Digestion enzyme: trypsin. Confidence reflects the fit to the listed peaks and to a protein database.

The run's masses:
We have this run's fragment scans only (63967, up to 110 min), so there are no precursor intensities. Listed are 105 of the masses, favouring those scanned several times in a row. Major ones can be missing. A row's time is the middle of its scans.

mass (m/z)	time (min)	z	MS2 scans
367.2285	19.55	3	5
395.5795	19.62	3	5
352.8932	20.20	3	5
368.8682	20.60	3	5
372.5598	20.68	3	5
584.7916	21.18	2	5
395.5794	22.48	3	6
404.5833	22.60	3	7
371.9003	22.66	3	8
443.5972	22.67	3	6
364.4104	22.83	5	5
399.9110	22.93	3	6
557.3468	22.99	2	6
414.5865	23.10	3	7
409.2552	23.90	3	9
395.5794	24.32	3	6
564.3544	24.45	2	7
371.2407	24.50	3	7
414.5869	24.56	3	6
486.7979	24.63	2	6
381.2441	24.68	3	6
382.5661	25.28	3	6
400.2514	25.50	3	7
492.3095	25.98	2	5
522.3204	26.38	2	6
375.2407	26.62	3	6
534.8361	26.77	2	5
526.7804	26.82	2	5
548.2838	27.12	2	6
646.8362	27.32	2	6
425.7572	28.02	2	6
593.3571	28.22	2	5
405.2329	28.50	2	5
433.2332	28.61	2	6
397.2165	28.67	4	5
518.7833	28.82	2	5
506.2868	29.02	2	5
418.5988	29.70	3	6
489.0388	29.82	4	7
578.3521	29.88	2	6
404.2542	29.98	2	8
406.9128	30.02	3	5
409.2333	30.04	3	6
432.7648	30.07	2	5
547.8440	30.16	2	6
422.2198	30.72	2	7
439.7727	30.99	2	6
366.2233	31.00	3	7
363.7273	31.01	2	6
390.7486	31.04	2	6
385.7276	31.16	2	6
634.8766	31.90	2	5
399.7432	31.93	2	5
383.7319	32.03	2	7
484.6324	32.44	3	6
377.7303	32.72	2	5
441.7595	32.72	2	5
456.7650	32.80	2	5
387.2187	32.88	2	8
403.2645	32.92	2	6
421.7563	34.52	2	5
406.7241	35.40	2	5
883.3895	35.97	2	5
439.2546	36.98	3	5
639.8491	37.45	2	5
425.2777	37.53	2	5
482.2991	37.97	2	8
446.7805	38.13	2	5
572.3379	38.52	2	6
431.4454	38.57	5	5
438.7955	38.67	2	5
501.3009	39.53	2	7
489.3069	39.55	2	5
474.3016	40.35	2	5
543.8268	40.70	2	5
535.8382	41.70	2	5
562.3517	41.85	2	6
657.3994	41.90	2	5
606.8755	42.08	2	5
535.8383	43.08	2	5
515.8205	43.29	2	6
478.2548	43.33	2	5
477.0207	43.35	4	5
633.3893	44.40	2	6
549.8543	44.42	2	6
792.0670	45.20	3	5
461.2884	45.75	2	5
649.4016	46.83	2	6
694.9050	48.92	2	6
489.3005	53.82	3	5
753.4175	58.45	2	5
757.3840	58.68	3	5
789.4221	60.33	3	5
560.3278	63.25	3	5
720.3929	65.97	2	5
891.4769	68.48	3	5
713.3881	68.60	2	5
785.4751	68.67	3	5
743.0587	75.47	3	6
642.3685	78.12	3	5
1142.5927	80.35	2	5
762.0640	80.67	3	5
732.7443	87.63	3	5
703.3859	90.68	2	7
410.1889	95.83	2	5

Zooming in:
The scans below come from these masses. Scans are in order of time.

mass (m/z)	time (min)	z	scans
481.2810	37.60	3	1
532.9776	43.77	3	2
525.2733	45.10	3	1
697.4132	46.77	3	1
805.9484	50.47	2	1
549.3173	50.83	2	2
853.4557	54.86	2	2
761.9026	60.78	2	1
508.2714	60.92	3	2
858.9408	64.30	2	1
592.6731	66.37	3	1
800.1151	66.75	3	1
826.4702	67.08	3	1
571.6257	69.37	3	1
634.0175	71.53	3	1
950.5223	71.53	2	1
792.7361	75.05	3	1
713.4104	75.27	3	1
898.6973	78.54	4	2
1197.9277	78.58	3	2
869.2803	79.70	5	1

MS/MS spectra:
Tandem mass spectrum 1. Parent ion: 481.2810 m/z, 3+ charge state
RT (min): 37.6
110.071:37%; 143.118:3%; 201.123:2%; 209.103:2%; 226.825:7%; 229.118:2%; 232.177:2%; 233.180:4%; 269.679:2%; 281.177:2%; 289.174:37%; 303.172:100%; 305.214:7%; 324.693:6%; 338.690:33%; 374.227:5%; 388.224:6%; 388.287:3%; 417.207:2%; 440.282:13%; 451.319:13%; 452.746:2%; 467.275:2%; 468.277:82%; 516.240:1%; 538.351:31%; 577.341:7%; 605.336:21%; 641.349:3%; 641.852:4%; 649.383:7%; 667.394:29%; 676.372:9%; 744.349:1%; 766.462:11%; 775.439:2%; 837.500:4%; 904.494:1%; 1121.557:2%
Suggested sequence: [+304.2071]-YHAVESK[+304.2071]
Est. probability: 0.99
Fragment annotation: 110.071 is imm H, 201.123 is internal VE-CO, 209.103 is internal HA, 229.118 is internal VE, 269.679 is y2^2, 303.172 is b2^2, 305.214 is tag ion, 338.690 is b3^2, 388.224 is b4^2, 440.282 is a1, 451.319 is y1, 452.746 is b5^2, 468.277 is b1, 538.351 is y2, 577.341 is a2, 605.336 is b2, 649.383 is y3-H2O, 667.394 is y3, 676.372 is b3, 766.462 is y4, 775.439 is b4, 837.500 is y5

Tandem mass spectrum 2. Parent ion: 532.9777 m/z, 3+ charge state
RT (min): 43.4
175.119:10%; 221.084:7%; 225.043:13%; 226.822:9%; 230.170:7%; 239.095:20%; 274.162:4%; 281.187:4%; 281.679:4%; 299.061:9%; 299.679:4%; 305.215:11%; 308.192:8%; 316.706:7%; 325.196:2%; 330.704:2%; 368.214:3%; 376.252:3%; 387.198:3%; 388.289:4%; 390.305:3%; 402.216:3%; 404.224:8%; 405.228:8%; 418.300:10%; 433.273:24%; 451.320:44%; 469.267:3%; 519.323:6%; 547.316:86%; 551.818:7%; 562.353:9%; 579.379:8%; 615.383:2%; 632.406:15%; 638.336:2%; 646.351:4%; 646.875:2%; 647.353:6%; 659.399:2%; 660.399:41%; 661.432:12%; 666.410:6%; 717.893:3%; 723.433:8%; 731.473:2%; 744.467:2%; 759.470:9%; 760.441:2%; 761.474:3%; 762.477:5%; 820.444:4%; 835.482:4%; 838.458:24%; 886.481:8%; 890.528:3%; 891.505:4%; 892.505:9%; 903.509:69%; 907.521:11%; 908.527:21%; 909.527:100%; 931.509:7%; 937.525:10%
Suggested sequence: [+304.2071]-QNIVN[+0.9840]GSQK[+304.2071]
Est. probability: 0.99
Fragment annotation: 281.679 is y2-NH3^2, 305.215 is tag ion, 325.196 is y3-NH3^2, 433.273 is b1, 451.320 is y1, 469.267 is y6^2, 519.323 is a2, 547.316 is b2, 562.353 is y2-NH3, 579.379 is y2, 632.406 is a3, 660.399 is b3, 666.410 is y3, 723.433 is y4, 731.473 is a4, 759.470 is b4, 820.444 is y5-H2O, 838.458 is y5, 931.509 is b6, 937.525 is y6

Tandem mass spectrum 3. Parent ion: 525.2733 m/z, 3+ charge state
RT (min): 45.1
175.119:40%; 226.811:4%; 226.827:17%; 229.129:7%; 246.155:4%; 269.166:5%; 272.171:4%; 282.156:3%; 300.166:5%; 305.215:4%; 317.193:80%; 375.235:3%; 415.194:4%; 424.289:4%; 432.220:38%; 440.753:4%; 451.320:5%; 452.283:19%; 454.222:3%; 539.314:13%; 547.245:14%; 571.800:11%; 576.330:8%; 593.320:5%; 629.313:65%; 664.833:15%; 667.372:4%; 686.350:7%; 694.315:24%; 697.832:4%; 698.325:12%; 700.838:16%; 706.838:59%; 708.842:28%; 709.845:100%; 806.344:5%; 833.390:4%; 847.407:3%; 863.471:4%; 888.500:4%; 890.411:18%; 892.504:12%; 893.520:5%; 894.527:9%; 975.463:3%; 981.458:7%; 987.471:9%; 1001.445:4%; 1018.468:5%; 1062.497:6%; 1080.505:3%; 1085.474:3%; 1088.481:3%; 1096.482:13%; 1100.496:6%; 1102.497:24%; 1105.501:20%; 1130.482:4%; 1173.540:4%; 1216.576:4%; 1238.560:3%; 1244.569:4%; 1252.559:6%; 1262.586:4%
Suggested sequence: [+304.2071]-FSQGRFDDAAR
Est. probability: 0.99
Fragment annotation: 175.119 is y1, 229.129 is y2-NH3, 246.155 is y2, 300.166 is y3-NH3, 305.215 is tag ion, 317.193 is y3, 415.194 is y4-NH3, 424.289 is a1, 432.220 is y4, 440.753 is b5^2, 452.283 is b1, 454.222 is y8^2, 539.314 is b2, 547.245 is y5, 571.800 is b7^2, 629.313 is b8^2, 664.833 is b9^2, 667.372 is b3, 694.315 is y6, 833.390 is y7-NH3, 863.471 is b5-NH3, 890.411 is y8-NH3, 1018.468 is y9-NH3, 1105.501 is y10-NH3

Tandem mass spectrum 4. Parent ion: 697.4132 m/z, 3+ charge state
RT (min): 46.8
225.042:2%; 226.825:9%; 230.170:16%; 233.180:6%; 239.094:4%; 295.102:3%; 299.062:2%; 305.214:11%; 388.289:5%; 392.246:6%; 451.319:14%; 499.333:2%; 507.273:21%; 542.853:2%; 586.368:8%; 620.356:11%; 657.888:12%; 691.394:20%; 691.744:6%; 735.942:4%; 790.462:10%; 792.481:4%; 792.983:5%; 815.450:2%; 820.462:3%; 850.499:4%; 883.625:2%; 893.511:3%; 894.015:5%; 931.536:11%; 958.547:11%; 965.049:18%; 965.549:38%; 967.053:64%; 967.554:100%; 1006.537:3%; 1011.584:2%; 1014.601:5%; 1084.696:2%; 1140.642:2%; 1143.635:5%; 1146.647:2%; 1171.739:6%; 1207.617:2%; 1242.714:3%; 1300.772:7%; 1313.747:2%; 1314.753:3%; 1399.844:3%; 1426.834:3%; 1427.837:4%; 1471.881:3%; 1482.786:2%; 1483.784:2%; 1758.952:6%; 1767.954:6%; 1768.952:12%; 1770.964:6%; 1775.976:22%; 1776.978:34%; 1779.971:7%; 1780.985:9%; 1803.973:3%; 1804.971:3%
Suggested sequence: [+304.2071]-SDIAVESSNK[+304.2071]K[+304.2071]
Est. probability: 0.99
Fragment annotation: 305.214 is tag ion, 392.246 is b1, 451.319 is y1, 499.333 is y3^2, 507.273 is b2, 542.853 is y4^2, 586.368 is y5^2, 620.356 is b3, 691.394 is b4, 691.744 is p-NH3^3, 735.942 is y8^2, 790.462 is b5, 792.481 is y9^2, 792.983 is y9^2 13C, 820.462 is b10^2, 883.625 is y2, 1006.537 is b7, 1084.696 is y4, 1171.739 is y5, 1207.617 is b9, 1300.772 is y6, 1399.844 is y7

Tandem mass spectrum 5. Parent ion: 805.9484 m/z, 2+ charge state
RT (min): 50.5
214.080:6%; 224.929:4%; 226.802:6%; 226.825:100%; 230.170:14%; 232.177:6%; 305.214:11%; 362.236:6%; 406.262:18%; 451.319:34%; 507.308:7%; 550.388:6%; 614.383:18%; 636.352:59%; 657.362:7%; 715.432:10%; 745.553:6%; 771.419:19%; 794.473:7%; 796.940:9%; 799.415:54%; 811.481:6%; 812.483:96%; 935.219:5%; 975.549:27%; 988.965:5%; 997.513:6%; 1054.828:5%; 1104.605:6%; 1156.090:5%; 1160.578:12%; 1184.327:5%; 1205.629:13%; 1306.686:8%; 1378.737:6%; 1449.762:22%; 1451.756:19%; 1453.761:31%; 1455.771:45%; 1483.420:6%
Suggested sequence: [+304.2071]-TTEYPTYK[+304.2071]
Est. probability: 0.99
Fragment annotation: 305.214 is tag ion, 406.262 is b1, 451.319 is y1, 507.308 is b2, 614.383 is y2, 636.352 is b3, 715.432 is y3, 771.419 is a4, 794.473 is y4-H2O, 796.940 is p-H2O^2, 799.415 is b4, 812.483 is y4, 975.549 is y5, 997.513 is b6, 1160.578 is b7, 1205.629 is y7

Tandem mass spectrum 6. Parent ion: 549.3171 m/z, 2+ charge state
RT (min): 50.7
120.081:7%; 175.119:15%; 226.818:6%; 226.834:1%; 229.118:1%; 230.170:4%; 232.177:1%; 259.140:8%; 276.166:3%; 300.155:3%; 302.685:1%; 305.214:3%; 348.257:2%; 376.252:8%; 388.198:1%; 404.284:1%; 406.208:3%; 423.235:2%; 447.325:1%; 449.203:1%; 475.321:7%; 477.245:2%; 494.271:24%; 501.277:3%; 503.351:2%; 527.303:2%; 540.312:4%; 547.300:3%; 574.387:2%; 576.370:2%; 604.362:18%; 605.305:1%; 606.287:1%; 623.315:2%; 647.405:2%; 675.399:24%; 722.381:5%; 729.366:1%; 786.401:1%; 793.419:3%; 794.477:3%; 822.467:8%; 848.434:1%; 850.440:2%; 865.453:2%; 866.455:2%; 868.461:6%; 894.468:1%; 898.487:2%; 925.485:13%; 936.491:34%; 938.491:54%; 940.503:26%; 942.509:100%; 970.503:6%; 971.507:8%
Suggested sequence: [+304.2071]-AVEAFTR
Est. probability: 0.99
Fragment annotation: 120.081 is imm F, 175.119 is y1, 259.140 is y2-NH3, 276.166 is y2, 300.155 is internal VEA, 305.214 is tag ion, 348.257 is a1, 376.252 is b1, 406.208 is y3-NH3, 423.235 is y3, 447.325 is a2, 449.203 is internal EAFT, 475.321 is b2, 477.245 is y4-NH3, 494.271 is y4, 540.312 is p-H2O^2, 576.370 is a3, 604.362 is b3, 605.305 is y5-H2O, 606.287 is y5-NH3, 623.315 is y5, 647.405 is a4, 675.399 is b4, 722.381 is y6, 794.477 is a5, 822.467 is b5

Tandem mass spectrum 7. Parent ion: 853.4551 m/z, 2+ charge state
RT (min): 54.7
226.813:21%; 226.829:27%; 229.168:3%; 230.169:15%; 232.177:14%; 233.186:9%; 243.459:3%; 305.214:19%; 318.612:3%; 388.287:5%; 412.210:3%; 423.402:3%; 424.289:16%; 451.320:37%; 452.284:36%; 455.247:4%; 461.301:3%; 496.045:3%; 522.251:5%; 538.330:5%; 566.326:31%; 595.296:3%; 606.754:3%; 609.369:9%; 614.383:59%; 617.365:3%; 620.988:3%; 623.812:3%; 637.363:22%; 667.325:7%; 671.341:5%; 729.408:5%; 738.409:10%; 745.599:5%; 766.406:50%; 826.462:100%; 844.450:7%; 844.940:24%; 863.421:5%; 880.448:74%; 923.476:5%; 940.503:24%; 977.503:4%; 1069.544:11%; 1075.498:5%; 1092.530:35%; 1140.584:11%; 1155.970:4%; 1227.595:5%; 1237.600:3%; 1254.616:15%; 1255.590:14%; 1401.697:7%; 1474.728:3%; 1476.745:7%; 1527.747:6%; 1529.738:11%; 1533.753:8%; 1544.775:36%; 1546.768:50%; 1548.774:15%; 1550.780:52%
Suggested sequence: [+304.2071]-FNAENPDYK[+304.2071]
Est. probability: 0.99
Fragment annotation: 305.214 is tag ion, 424.289 is a1, 451.320 is y1, 452.284 is b1, 538.330 is a2, 566.326 is b2, 609.369 is a3, 614.383 is y2, 637.363 is b3, 729.408 is y3, 738.409 is a4, 766.406 is b4, 826.462 is y4, 844.450 is p-H2O^2, 844.940 is p-NH3^2, 863.421 is b5-NH3, 880.448 is b5, 923.476 is y5-NH3, 940.503 is y5, 977.503 is b6, 1069.544 is y6, 1075.498 is b7-NH3, 1092.530 is b7, 1140.584 is y7, 1227.595 is a8, 1255.590 is b8

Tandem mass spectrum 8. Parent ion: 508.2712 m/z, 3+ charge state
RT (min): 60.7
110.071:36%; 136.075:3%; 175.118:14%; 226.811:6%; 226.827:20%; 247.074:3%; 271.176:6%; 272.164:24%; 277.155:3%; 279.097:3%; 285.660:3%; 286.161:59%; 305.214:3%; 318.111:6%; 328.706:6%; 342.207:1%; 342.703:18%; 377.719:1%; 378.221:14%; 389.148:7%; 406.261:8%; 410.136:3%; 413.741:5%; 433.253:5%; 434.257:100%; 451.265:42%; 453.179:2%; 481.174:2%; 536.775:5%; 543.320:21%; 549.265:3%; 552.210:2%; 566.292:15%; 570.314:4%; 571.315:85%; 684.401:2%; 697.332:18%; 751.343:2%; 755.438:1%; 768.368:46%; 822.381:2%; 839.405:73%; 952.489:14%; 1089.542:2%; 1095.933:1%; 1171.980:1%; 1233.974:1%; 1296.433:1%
Suggested sequence: [+304.2071]-EHLAAMDYLR
Est. probability: 0.99
Fragment annotation: 110.071 is imm H, 136.075 is imm Y, 175.118 is y1, 247.074 is internal MD, 271.176 is y2-NH3, 277.155 is b2-H2O^2, 279.097 is internal DY, 286.161 is b2^2, 305.214 is tag ion, 318.111 is internal AMD, 342.703 is b3^2, 378.221 is b4^2, 389.148 is internal AAMD, 406.261 is a1, 410.136 is internal MDY, 413.741 is b5^2, 433.253 is y3-H2O, 434.257 is b1, 451.265 is y3, 481.174 is internal AMDY, 536.775 is b7^2, 543.320 is a2, 549.265 is y4-NH3, 566.292 is y4, 571.315 is b2, 684.401 is b3, 697.332 is y5, 751.343 is y6-NH3, 755.438 is b4, 768.368 is y6, 822.381 is y7-NH3, 839.405 is y7, 952.489 is y8, 1089.542 is y9

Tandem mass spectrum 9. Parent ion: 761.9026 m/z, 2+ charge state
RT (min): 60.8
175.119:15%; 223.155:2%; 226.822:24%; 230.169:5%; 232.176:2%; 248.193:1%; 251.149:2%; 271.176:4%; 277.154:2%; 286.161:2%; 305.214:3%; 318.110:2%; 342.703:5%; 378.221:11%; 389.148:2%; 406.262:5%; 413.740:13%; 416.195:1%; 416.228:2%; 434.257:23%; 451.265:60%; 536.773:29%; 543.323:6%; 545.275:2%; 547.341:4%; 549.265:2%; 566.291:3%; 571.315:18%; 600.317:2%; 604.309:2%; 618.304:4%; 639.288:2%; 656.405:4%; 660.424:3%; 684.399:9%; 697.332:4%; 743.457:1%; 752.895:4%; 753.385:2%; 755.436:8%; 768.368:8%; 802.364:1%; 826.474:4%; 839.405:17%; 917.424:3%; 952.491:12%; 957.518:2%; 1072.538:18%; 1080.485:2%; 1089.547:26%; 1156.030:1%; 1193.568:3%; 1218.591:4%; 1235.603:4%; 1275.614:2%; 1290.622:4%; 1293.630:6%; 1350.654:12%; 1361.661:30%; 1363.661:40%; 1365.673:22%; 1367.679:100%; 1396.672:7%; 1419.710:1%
The same neutral mass as scan 8, in a different charge state and at about the same time. Recurring here: scan 8's y1, y3, y4, y5, y6, y7, y8 and y9.
Suggested sequence: [+304.2071]-EHLAAMDYLR
Est. probability: 0.99
Fragment annotation: 175.119 is y1, 223.155 is internal HL-CO, 251.149 is internal HL, 271.176 is y2-NH3, 277.154 is internal YL, 305.214 is tag ion, 318.110 is internal AMD, 389.148 is internal AAMD, 406.262 is a1, 413.740 is b5^2, 434.257 is b1, 451.265 is y3, 536.773 is b7^2, 543.323 is a2, 545.275 is y9^2, 549.265 is y4-NH3, 566.291 is y4, 571.315 is b2, 618.304 is b8^2, 656.405 is a3, 684.399 is b3, 697.332 is y5, 752.895 is p-H2O^2, 753.385 is p-NH3^2, 755.436 is b4, 768.368 is y6, 826.474 is b5, 839.405 is y7, 952.491 is y8, 957.518 is b6, 1072.538 is b7, 1089.547 is y9, 1235.603 is b8

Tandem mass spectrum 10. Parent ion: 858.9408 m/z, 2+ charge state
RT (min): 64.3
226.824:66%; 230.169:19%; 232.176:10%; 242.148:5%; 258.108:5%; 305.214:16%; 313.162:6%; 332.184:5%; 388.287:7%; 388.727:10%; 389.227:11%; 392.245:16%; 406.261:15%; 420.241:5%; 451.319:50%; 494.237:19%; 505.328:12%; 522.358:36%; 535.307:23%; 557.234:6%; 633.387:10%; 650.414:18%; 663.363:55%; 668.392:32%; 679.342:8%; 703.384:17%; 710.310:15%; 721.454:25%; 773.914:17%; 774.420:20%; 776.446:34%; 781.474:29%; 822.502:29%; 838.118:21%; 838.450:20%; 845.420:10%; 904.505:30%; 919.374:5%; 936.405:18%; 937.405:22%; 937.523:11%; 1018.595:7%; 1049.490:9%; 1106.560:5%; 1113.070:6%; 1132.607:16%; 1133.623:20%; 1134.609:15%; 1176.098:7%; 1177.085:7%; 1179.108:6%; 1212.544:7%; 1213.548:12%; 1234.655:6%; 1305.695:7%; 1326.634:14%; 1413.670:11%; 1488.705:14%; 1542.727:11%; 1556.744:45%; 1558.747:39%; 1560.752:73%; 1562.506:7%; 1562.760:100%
Suggested sequence: not identified

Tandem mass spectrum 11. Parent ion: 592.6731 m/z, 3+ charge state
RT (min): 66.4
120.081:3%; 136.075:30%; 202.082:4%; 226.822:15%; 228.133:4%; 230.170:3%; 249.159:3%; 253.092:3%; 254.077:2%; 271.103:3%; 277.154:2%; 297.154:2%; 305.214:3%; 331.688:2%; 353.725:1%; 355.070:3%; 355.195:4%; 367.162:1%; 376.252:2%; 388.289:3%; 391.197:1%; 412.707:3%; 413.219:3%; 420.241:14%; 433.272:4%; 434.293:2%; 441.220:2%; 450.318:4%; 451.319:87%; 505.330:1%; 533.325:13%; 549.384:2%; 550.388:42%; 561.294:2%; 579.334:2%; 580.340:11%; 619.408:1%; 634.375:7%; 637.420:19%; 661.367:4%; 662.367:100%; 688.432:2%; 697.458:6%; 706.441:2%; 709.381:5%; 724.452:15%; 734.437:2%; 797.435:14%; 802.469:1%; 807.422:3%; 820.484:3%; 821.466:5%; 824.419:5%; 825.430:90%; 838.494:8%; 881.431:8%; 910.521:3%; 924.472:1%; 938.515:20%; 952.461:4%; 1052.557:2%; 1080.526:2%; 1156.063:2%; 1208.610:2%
Suggested sequence: [+304.2071]-DLEYLNSSVK[+304.2071]
Est. probability: 0.99
Fragment annotation: 136.075 is imm Y, 202.082 is internal NS, 228.133 is internal LN, 249.159 is internal YL-CO, 277.154 is internal YL, 305.214 is tag ion, 353.725 is y4-H2O^2, 391.197 is internal YLN, 420.241 is b1, 434.293 is y1-NH3, 451.319 is y1, 505.330 is a2, 533.325 is b2, 550.388 is y2, 619.408 is y3-H2O, 634.375 is a3, 637.420 is y3, 662.367 is b3, 706.441 is y4-H2O, 724.452 is y4, 797.435 is a4, 807.422 is b4-H2O, 820.484 is y5-H2O, 821.466 is y5-NH3, 825.430 is b4, 838.494 is y5, 910.521 is a5, 938.515 is b5, 1052.557 is b6, 1208.610 is b8-H2O

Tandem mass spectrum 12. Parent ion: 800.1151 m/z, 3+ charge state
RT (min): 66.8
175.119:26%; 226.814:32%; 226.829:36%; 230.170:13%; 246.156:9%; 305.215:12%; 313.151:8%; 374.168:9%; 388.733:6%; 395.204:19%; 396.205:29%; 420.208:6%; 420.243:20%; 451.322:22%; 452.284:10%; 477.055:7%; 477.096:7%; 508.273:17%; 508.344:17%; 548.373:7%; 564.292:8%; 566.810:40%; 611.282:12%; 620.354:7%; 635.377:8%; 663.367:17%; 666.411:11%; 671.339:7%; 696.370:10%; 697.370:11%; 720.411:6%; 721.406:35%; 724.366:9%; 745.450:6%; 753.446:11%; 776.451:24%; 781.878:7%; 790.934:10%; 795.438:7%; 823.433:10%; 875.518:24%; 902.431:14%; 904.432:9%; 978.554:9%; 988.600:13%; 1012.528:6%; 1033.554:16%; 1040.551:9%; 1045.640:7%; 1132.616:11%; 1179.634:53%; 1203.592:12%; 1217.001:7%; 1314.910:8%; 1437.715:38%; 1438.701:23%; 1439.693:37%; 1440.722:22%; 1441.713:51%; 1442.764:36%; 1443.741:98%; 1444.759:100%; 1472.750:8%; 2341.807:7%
Suggested sequence: [+304.2071]-VSQ[+0.9840]TPTNVLITGESGTGK[+304.2071]
Est. probability: 0.85
Fragment annotation: 305.215 is tag ion, 451.322 is y1, 508.344 is y2, 620.354 is b3, 666.411 is y4, 721.406 is b4, 753.446 is y5, 790.934 is y13^2, 1033.554 is b7, 1040.551 is y8, 1132.616 is b8

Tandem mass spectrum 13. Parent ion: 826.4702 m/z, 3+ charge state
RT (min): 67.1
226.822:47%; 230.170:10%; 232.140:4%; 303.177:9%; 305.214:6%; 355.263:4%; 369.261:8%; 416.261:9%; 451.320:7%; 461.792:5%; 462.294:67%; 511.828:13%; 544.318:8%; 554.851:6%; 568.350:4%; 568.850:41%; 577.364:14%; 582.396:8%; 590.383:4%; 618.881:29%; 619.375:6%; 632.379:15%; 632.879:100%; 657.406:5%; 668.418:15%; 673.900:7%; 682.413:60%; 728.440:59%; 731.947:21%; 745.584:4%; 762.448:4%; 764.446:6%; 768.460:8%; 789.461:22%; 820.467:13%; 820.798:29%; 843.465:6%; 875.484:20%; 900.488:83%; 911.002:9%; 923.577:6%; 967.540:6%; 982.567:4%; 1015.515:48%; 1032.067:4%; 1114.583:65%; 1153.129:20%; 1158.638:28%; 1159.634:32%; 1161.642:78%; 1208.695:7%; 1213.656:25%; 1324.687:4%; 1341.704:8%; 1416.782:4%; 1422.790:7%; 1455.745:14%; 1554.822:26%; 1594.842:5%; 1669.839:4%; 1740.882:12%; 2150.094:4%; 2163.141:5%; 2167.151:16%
Suggested sequence: [+304.2071]-K[+304.2071]ADVNQVVDGDALQLAGR
Est. probability: 0.99
Fragment annotation: 232.140 is y2, 303.177 is y3, 305.214 is tag ion, 369.261 is b1^2, 416.261 is y4, 462.294 is b3^2, 511.828 is b4^2, 544.318 is y5, 568.850 is b5^2, 632.879 is b6^2, 657.406 is y6, 673.900 is b7-NH3^2, 682.413 is b7^2, 728.440 is y7, 731.947 is b8^2, 789.461 is b9^2, 820.467 is p-H2O^3, 820.798 is p-NH3^3, 843.465 is y8, 875.484 is b11^2, 900.488 is y9, 911.002 is b12^2, 923.577 is b3, 967.540 is b13^2, 1015.515 is y10, 1114.583 is y11, 1213.656 is y12, 1324.687 is y13-NH3, 1341.704 is y13, 1455.745 is y14, 1554.822 is y15, 1669.839 is y16, 1740.882 is y17

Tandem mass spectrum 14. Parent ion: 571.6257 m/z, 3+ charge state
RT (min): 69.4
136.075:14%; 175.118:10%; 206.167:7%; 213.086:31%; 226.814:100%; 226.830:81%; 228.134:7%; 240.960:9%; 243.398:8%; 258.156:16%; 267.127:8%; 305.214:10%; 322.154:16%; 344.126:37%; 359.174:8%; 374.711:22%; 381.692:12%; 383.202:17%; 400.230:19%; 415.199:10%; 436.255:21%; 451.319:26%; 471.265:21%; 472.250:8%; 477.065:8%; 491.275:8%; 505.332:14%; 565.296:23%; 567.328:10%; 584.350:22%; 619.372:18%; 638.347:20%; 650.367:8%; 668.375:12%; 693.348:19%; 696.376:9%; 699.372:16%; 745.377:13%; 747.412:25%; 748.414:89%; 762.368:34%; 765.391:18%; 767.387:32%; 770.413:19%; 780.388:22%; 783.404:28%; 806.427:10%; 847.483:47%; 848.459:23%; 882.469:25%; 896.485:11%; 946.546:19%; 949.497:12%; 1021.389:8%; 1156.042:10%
Suggested sequence: [+304.2071]-MEQSVANLVDM[+15.9949]R
Est. probability: 0.90
Fragment annotation: 175.118 is y1, 258.156 is y2-CH4SO, 305.214 is tag ion, 322.154 is y2, 436.255 is b1, 472.250 is y4-CH4SO, 565.296 is b2, 693.348 is b3, 770.413 is y7-CH4SO, 780.388 is b4
Probable co-eluting peptide: [+304.2071]-EGFEVTYLAPQR (3+, m/z 571.98): 400.230 is y3, 471.265 is y4, 491.275 is b2, 584.350 is y5, 638.347 is b3, 747.412 is y6, 767.387 is b4, 848.459 is y7

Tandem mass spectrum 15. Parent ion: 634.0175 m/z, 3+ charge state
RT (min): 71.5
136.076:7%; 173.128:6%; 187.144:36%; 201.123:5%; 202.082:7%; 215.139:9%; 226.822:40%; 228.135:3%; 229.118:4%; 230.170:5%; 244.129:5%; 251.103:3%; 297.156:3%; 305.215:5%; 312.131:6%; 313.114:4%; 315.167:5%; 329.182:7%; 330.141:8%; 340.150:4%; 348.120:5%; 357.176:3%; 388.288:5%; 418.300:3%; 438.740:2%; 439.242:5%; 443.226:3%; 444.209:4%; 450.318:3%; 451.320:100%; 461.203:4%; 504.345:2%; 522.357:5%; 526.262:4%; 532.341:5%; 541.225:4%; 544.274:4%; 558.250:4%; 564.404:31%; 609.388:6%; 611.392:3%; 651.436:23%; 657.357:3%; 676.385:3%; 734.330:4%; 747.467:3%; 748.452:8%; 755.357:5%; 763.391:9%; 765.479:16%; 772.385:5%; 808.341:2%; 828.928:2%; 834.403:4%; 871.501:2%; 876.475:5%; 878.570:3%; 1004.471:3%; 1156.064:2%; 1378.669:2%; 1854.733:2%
Suggested sequence: TINSQLDYSLNSLK[+304.2071]
Est. probability: 0.99
Fragment annotation: 136.076 is imm Y, 173.128 is internal SL-CO, 187.144 is a2, 201.123 is internal SL, 202.082 is internal NS, 215.139 is b2, 228.135 is internal IN, 229.118 is internal LD, 251.103 is internal YS, 297.156 is internal INS-H2O, 305.215 is tag ion, 312.131 is internal NSQ-H2O, 315.167 is internal INS, 329.182 is b3, 330.141 is internal NSQ, 357.176 is internal QLD, 443.226 is internal INSQ, 444.209 is internal SQLD, 451.320 is y1, 526.262 is b5-H2O, 544.274 is b5, 564.404 is y2, 651.436 is y3, 657.357 is b6, 747.467 is y4-H2O, 748.452 is y4-NH3, 755.357 is b7-NH3, 765.479 is y4, 772.385 is b7, 878.570 is y5, 1004.471 is b9-H2O

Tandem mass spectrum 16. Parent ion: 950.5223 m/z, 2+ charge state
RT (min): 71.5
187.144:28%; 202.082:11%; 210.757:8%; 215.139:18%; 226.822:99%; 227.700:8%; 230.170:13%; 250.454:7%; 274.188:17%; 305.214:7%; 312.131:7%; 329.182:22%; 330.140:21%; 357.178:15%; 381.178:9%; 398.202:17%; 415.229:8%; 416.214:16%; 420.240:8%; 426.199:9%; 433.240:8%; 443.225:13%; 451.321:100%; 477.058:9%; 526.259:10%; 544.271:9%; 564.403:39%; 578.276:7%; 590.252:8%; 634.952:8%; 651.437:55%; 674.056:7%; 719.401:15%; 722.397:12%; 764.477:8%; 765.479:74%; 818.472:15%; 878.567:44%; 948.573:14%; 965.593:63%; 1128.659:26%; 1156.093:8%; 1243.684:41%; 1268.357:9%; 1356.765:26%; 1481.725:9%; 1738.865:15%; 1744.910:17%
Same neutral mass as scan 15, in a different charge state and at about the same time. Shared peaks include scan 15's b2, b3, b5, y1, y2, y3, y4 and y5.
Suggested sequence: TINSQLDYSLNSLK[+304.2071]
Est. probability: 0.99
Fragment annotation: 187.144 is a2, 202.082 is internal NS, 215.139 is b2, 305.214 is tag ion, 312.131 is internal NSQ-H2O, 329.182 is b3, 330.140 is internal NSQ, 357.178 is internal QLD, 398.202 is b4-H2O, 416.214 is b4, 443.225 is internal INSQ, 451.321 is y1, 526.259 is b5-H2O, 544.271 is b5, 564.403 is y2, 651.437 is y3, 765.479 is y4, 878.567 is y5, 948.573 is y6-NH3, 965.593 is y6, 1128.659 is y7, 1243.684 is y8, 1356.765 is y9

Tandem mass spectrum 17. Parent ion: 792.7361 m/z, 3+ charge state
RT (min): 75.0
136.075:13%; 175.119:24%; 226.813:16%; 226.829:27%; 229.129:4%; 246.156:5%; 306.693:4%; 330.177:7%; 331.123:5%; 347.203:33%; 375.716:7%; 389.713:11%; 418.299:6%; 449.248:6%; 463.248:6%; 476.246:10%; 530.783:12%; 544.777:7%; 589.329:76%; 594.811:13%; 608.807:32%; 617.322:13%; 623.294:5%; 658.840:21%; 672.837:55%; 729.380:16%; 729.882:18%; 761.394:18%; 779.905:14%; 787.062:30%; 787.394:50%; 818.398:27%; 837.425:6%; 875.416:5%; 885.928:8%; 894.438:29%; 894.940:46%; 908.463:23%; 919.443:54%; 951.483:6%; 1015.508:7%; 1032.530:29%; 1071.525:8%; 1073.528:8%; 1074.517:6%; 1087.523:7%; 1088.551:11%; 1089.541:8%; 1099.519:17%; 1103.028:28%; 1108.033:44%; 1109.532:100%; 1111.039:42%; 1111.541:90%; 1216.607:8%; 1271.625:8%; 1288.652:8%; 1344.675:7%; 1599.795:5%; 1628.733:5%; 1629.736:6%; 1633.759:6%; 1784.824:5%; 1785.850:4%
Suggested sequence: [+304.2071]-MRGEFYQQLTNDLETAR
Est. probability: 0.99
Fragment annotation: 136.075 is imm Y, 175.119 is y1, 229.129 is y2-NH3, 246.156 is y2, 330.177 is y3-NH3, 331.123 is internal TND, 347.203 is y3, 389.713 is b4^2, 463.248 is b5^2, 476.246 is y4, 544.777 is b6^2, 589.329 is y5, 608.807 is b7^2, 672.837 is b8^2, 729.380 is b9^2, 729.882 is b9^2 13C, 761.394 is b4-NH3, 779.905 is b10^2, 787.062 is p-NH3^3, 787.394 is p-NH3^3 13C, 818.398 is y7, 885.928 is b12-NH3^2, 894.438 is b12^2, 894.940 is b12^2 13C, 908.463 is b5-NH3, 919.443 is y8, 1015.508 is b14^2, 1032.530 is y9, 1071.525 is b6-NH3, 1088.551 is b6, 1216.607 is b7, 1271.625 is y11-NH3, 1288.652 is y11, 1344.675 is b8

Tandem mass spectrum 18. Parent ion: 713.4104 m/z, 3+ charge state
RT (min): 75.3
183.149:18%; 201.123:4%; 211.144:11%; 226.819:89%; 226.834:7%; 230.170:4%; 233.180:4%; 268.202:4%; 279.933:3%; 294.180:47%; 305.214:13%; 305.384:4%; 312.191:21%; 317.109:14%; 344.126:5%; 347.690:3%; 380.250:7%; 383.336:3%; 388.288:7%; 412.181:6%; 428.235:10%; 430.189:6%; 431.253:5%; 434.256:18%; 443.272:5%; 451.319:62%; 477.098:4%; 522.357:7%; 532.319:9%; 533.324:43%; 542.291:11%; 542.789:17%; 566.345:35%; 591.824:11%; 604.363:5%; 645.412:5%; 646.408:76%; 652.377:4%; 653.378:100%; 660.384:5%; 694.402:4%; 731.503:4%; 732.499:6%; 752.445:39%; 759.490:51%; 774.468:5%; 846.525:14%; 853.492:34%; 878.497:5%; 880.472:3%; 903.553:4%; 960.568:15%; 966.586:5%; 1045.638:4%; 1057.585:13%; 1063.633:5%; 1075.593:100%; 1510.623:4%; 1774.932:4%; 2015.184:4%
Suggested sequence: [+304.2071]-EVILSGGDPLTVSDK[+304.2071]
Est. probability: 0.99
Fragment annotation: 183.149 is internal PL-CO, 201.123 is internal LS, 211.144 is internal PL, 294.180 is internal PLT-H2O, 305.214 is tag ion, 312.191 is internal PLT, 317.109 is internal SGGD, 434.256 is b1, 451.319 is y1, 532.319 is y7^2, 533.324 is b2, 566.345 is y2, 646.408 is b3, 653.378 is y3, 752.445 is y4, 759.490 is b4, 846.525 is b5, 853.492 is y5, 903.553 is b6, 960.568 is b7, 1057.585 is b8-H2O, 1063.633 is y7, 1075.593 is b8

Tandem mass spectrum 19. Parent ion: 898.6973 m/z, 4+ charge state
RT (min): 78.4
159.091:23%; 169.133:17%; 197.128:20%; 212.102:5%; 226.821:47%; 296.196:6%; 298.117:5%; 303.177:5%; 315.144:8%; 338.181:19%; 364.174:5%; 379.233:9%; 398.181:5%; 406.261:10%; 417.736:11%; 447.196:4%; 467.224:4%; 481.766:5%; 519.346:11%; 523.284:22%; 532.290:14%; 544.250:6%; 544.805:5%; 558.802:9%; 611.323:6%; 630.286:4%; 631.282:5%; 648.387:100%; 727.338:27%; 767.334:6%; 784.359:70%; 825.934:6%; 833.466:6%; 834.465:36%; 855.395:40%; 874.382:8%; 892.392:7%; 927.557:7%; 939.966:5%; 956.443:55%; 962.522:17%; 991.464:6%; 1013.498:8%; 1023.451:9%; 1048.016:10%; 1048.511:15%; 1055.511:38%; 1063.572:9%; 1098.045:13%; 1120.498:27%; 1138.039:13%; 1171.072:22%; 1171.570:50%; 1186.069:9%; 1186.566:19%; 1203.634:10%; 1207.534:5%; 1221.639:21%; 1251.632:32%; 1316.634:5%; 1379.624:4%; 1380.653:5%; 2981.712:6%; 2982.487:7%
Suggested sequence: [+304.2071]-TLEWQTASPPPHDNFSVEPVVTAGPYEYR
Est. probability: 0.99
Fragment annotation: 159.091 is imm W, 169.133 is internal PV-CO, 197.128 is internal PV, 296.196 is internal PVV, 315.144 is internal WQ, 338.181 is y2, 364.174 is y5^2, 406.261 is b1, 447.196 is internal PPHD, 467.224 is y3, 519.346 is b2, 544.250 is internal PPPHD, 630.286 is y4, 648.387 is b3, 727.338 is y5, 767.334 is y6-NH3, 784.359 is y6, 834.465 is b4, 855.395 is y7, 939.966 is b14^2, 956.443 is y8, 962.522 is b5, 1013.498 is b15^2, 1048.016 is b16-H2O^2, 1048.511 is b16-NH3^2, 1055.511 is y9, 1063.572 is b6, 1098.045 is b17-NH3^2, 1171.072 is b18^2, 1171.570 is b18^2 13C, 1186.069 is y21^2, 1186.566 is y21^2 13C, 1203.634 is b8-H2O, 1221.639 is b8, 1251.632 is y11

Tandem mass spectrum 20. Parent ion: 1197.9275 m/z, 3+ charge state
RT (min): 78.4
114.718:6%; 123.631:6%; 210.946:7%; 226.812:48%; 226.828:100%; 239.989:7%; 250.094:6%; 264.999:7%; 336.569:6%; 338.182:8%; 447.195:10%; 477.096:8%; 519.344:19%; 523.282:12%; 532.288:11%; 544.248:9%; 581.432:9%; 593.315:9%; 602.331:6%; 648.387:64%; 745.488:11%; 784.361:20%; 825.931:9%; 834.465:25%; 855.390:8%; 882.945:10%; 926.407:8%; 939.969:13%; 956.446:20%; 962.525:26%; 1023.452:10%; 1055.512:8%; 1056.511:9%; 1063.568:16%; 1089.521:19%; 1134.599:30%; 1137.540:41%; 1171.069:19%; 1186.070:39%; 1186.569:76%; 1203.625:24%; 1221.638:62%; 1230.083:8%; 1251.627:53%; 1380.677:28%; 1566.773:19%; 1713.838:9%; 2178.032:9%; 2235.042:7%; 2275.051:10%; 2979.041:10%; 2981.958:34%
The same neutral mass as scan 19, in a different charge state and at about the same time. Shared peaks include that scan's b18^2, y2, y6, y7, y8, y9, y11 and y21^2.
Suggested sequence: [+304.2071]-TLEWQTASPPPHDNFSVEPVVTAGPYEYR
Est. probability: 0.99
Fragment annotation: 338.182 is y2, 447.195 is internal PPHD, 519.344 is b2, 544.248 is internal PPPHD, 648.387 is b3, 784.361 is y6, 834.465 is b4, 855.390 is y7, 882.945 is b13^2, 939.969 is b14^2, 956.446 is y8, 962.525 is b5, 1055.512 is y9, 1056.511 is y9 13C, 1063.568 is b6, 1134.599 is b7, 1137.540 is y20^2, 1171.069 is b18^2, 1186.070 is y21^2, 1186.569 is y21^2 13C, 1203.625 is b8-H2O, 1221.638 is b8, 1251.627 is y11, 1380.677 is y12, 1566.773 is y14, 1713.838 is y15

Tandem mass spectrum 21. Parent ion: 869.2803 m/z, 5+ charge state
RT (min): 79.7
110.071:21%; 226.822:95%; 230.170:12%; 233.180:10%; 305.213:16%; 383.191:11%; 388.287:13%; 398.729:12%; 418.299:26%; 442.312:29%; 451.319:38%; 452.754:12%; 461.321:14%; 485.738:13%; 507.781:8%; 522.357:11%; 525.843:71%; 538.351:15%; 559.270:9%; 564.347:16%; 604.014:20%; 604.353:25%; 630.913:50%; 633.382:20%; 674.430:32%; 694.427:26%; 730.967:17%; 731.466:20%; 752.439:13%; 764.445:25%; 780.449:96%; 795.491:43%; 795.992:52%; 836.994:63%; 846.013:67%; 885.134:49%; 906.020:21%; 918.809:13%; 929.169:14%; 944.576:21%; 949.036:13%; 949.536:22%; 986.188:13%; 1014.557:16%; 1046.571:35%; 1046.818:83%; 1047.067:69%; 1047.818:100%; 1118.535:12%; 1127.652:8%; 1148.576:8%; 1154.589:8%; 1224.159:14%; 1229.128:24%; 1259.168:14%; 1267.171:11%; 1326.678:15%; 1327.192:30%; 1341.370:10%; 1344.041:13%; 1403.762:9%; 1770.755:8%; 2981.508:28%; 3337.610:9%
Suggested sequence: [+304.2071]-IAK[+304.2071]EPISLETPVGEEEDSHLGDFIEDK[+304.2071]K[+304.2071]
Est. probability: 0.99
Fragment annotation: 110.071 is imm H, 305.213 is tag ion, 383.191 is internal PVGE, 418.299 is b1, 442.312 is y2^2, 451.319 is y1, 461.321 is b3^2, 525.843 is b4^2, 564.347 is y4^2, 604.014 is y10^3, 604.353 is y10^3 13C, 630.913 is b6^2, 674.430 is b7^2, 694.427 is y6^2, 730.967 is b8^2, 731.466 is b8^2 13C, 780.449 is y8^2, 795.491 is b9^2, 795.992 is b9^2 13C, 836.994 is y9^2, 846.013 is b10^2, 949.036 is y11^2, 949.536 is y11^2 13C, 1267.171 is b18^2, 1326.678 is y18^2, 1327.192 is b19-NH3^2

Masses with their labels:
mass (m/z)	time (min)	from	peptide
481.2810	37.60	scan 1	[+304.2071]-YHAVESK[+304.2071]
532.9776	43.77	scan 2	[+304.2071]-QNIVN[+0.9840]GSQK[+304.2071]
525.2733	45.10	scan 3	[+304.2071]-FSQGRFDDAAR
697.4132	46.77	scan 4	[+304.2071]-SDIAVESSNK[+304.2071]K[+304.2071]
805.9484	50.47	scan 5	[+304.2071]-TTEYPTYK[+304.2071]
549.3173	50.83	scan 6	[+304.2071]-AVEAFTR
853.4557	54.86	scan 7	[+304.2071]-FNAENPDYK[+304.2071]
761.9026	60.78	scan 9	[+304.2071]-EHLAAMDYLR
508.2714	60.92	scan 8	[+304.2071]-EHLAAMDYLR
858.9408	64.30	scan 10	unlabelled
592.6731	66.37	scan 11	[+304.2071]-DLEYLNSSVK[+304.2071]
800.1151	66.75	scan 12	[+304.2071]-VSQ[+0.9840]TPTNVLITGESGTGK[+304.2071]
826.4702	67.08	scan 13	[+304.2071]-K[+304.2071]ADVNQVVDGDALQLAGR
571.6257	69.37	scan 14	[+304.2071]-MEQSVANLVDM[+15.9949]R
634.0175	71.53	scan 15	TINSQLDYSLNSLK[+304.2071]
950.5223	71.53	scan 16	TINSQLDYSLNSLK[+304.2071]
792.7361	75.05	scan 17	[+304.2071]-MRGEFYQQLTNDLETAR
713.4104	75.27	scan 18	[+304.2071]-EVILSGGDPLTVSDK[+304.2071]
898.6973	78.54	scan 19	[+304.2071]-TLEWQTASPPPHDNFSVEPVVTAGPYEYR
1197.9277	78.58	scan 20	[+304.2071]-TLEWQTASPPPHDNFSVEPVVTAGPYEYR
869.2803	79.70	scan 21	[+304.2071]-IAK[+304.2071]EPISLETPVGEEEDSHLGDFIEDK[+304.2071]K[+304.2071]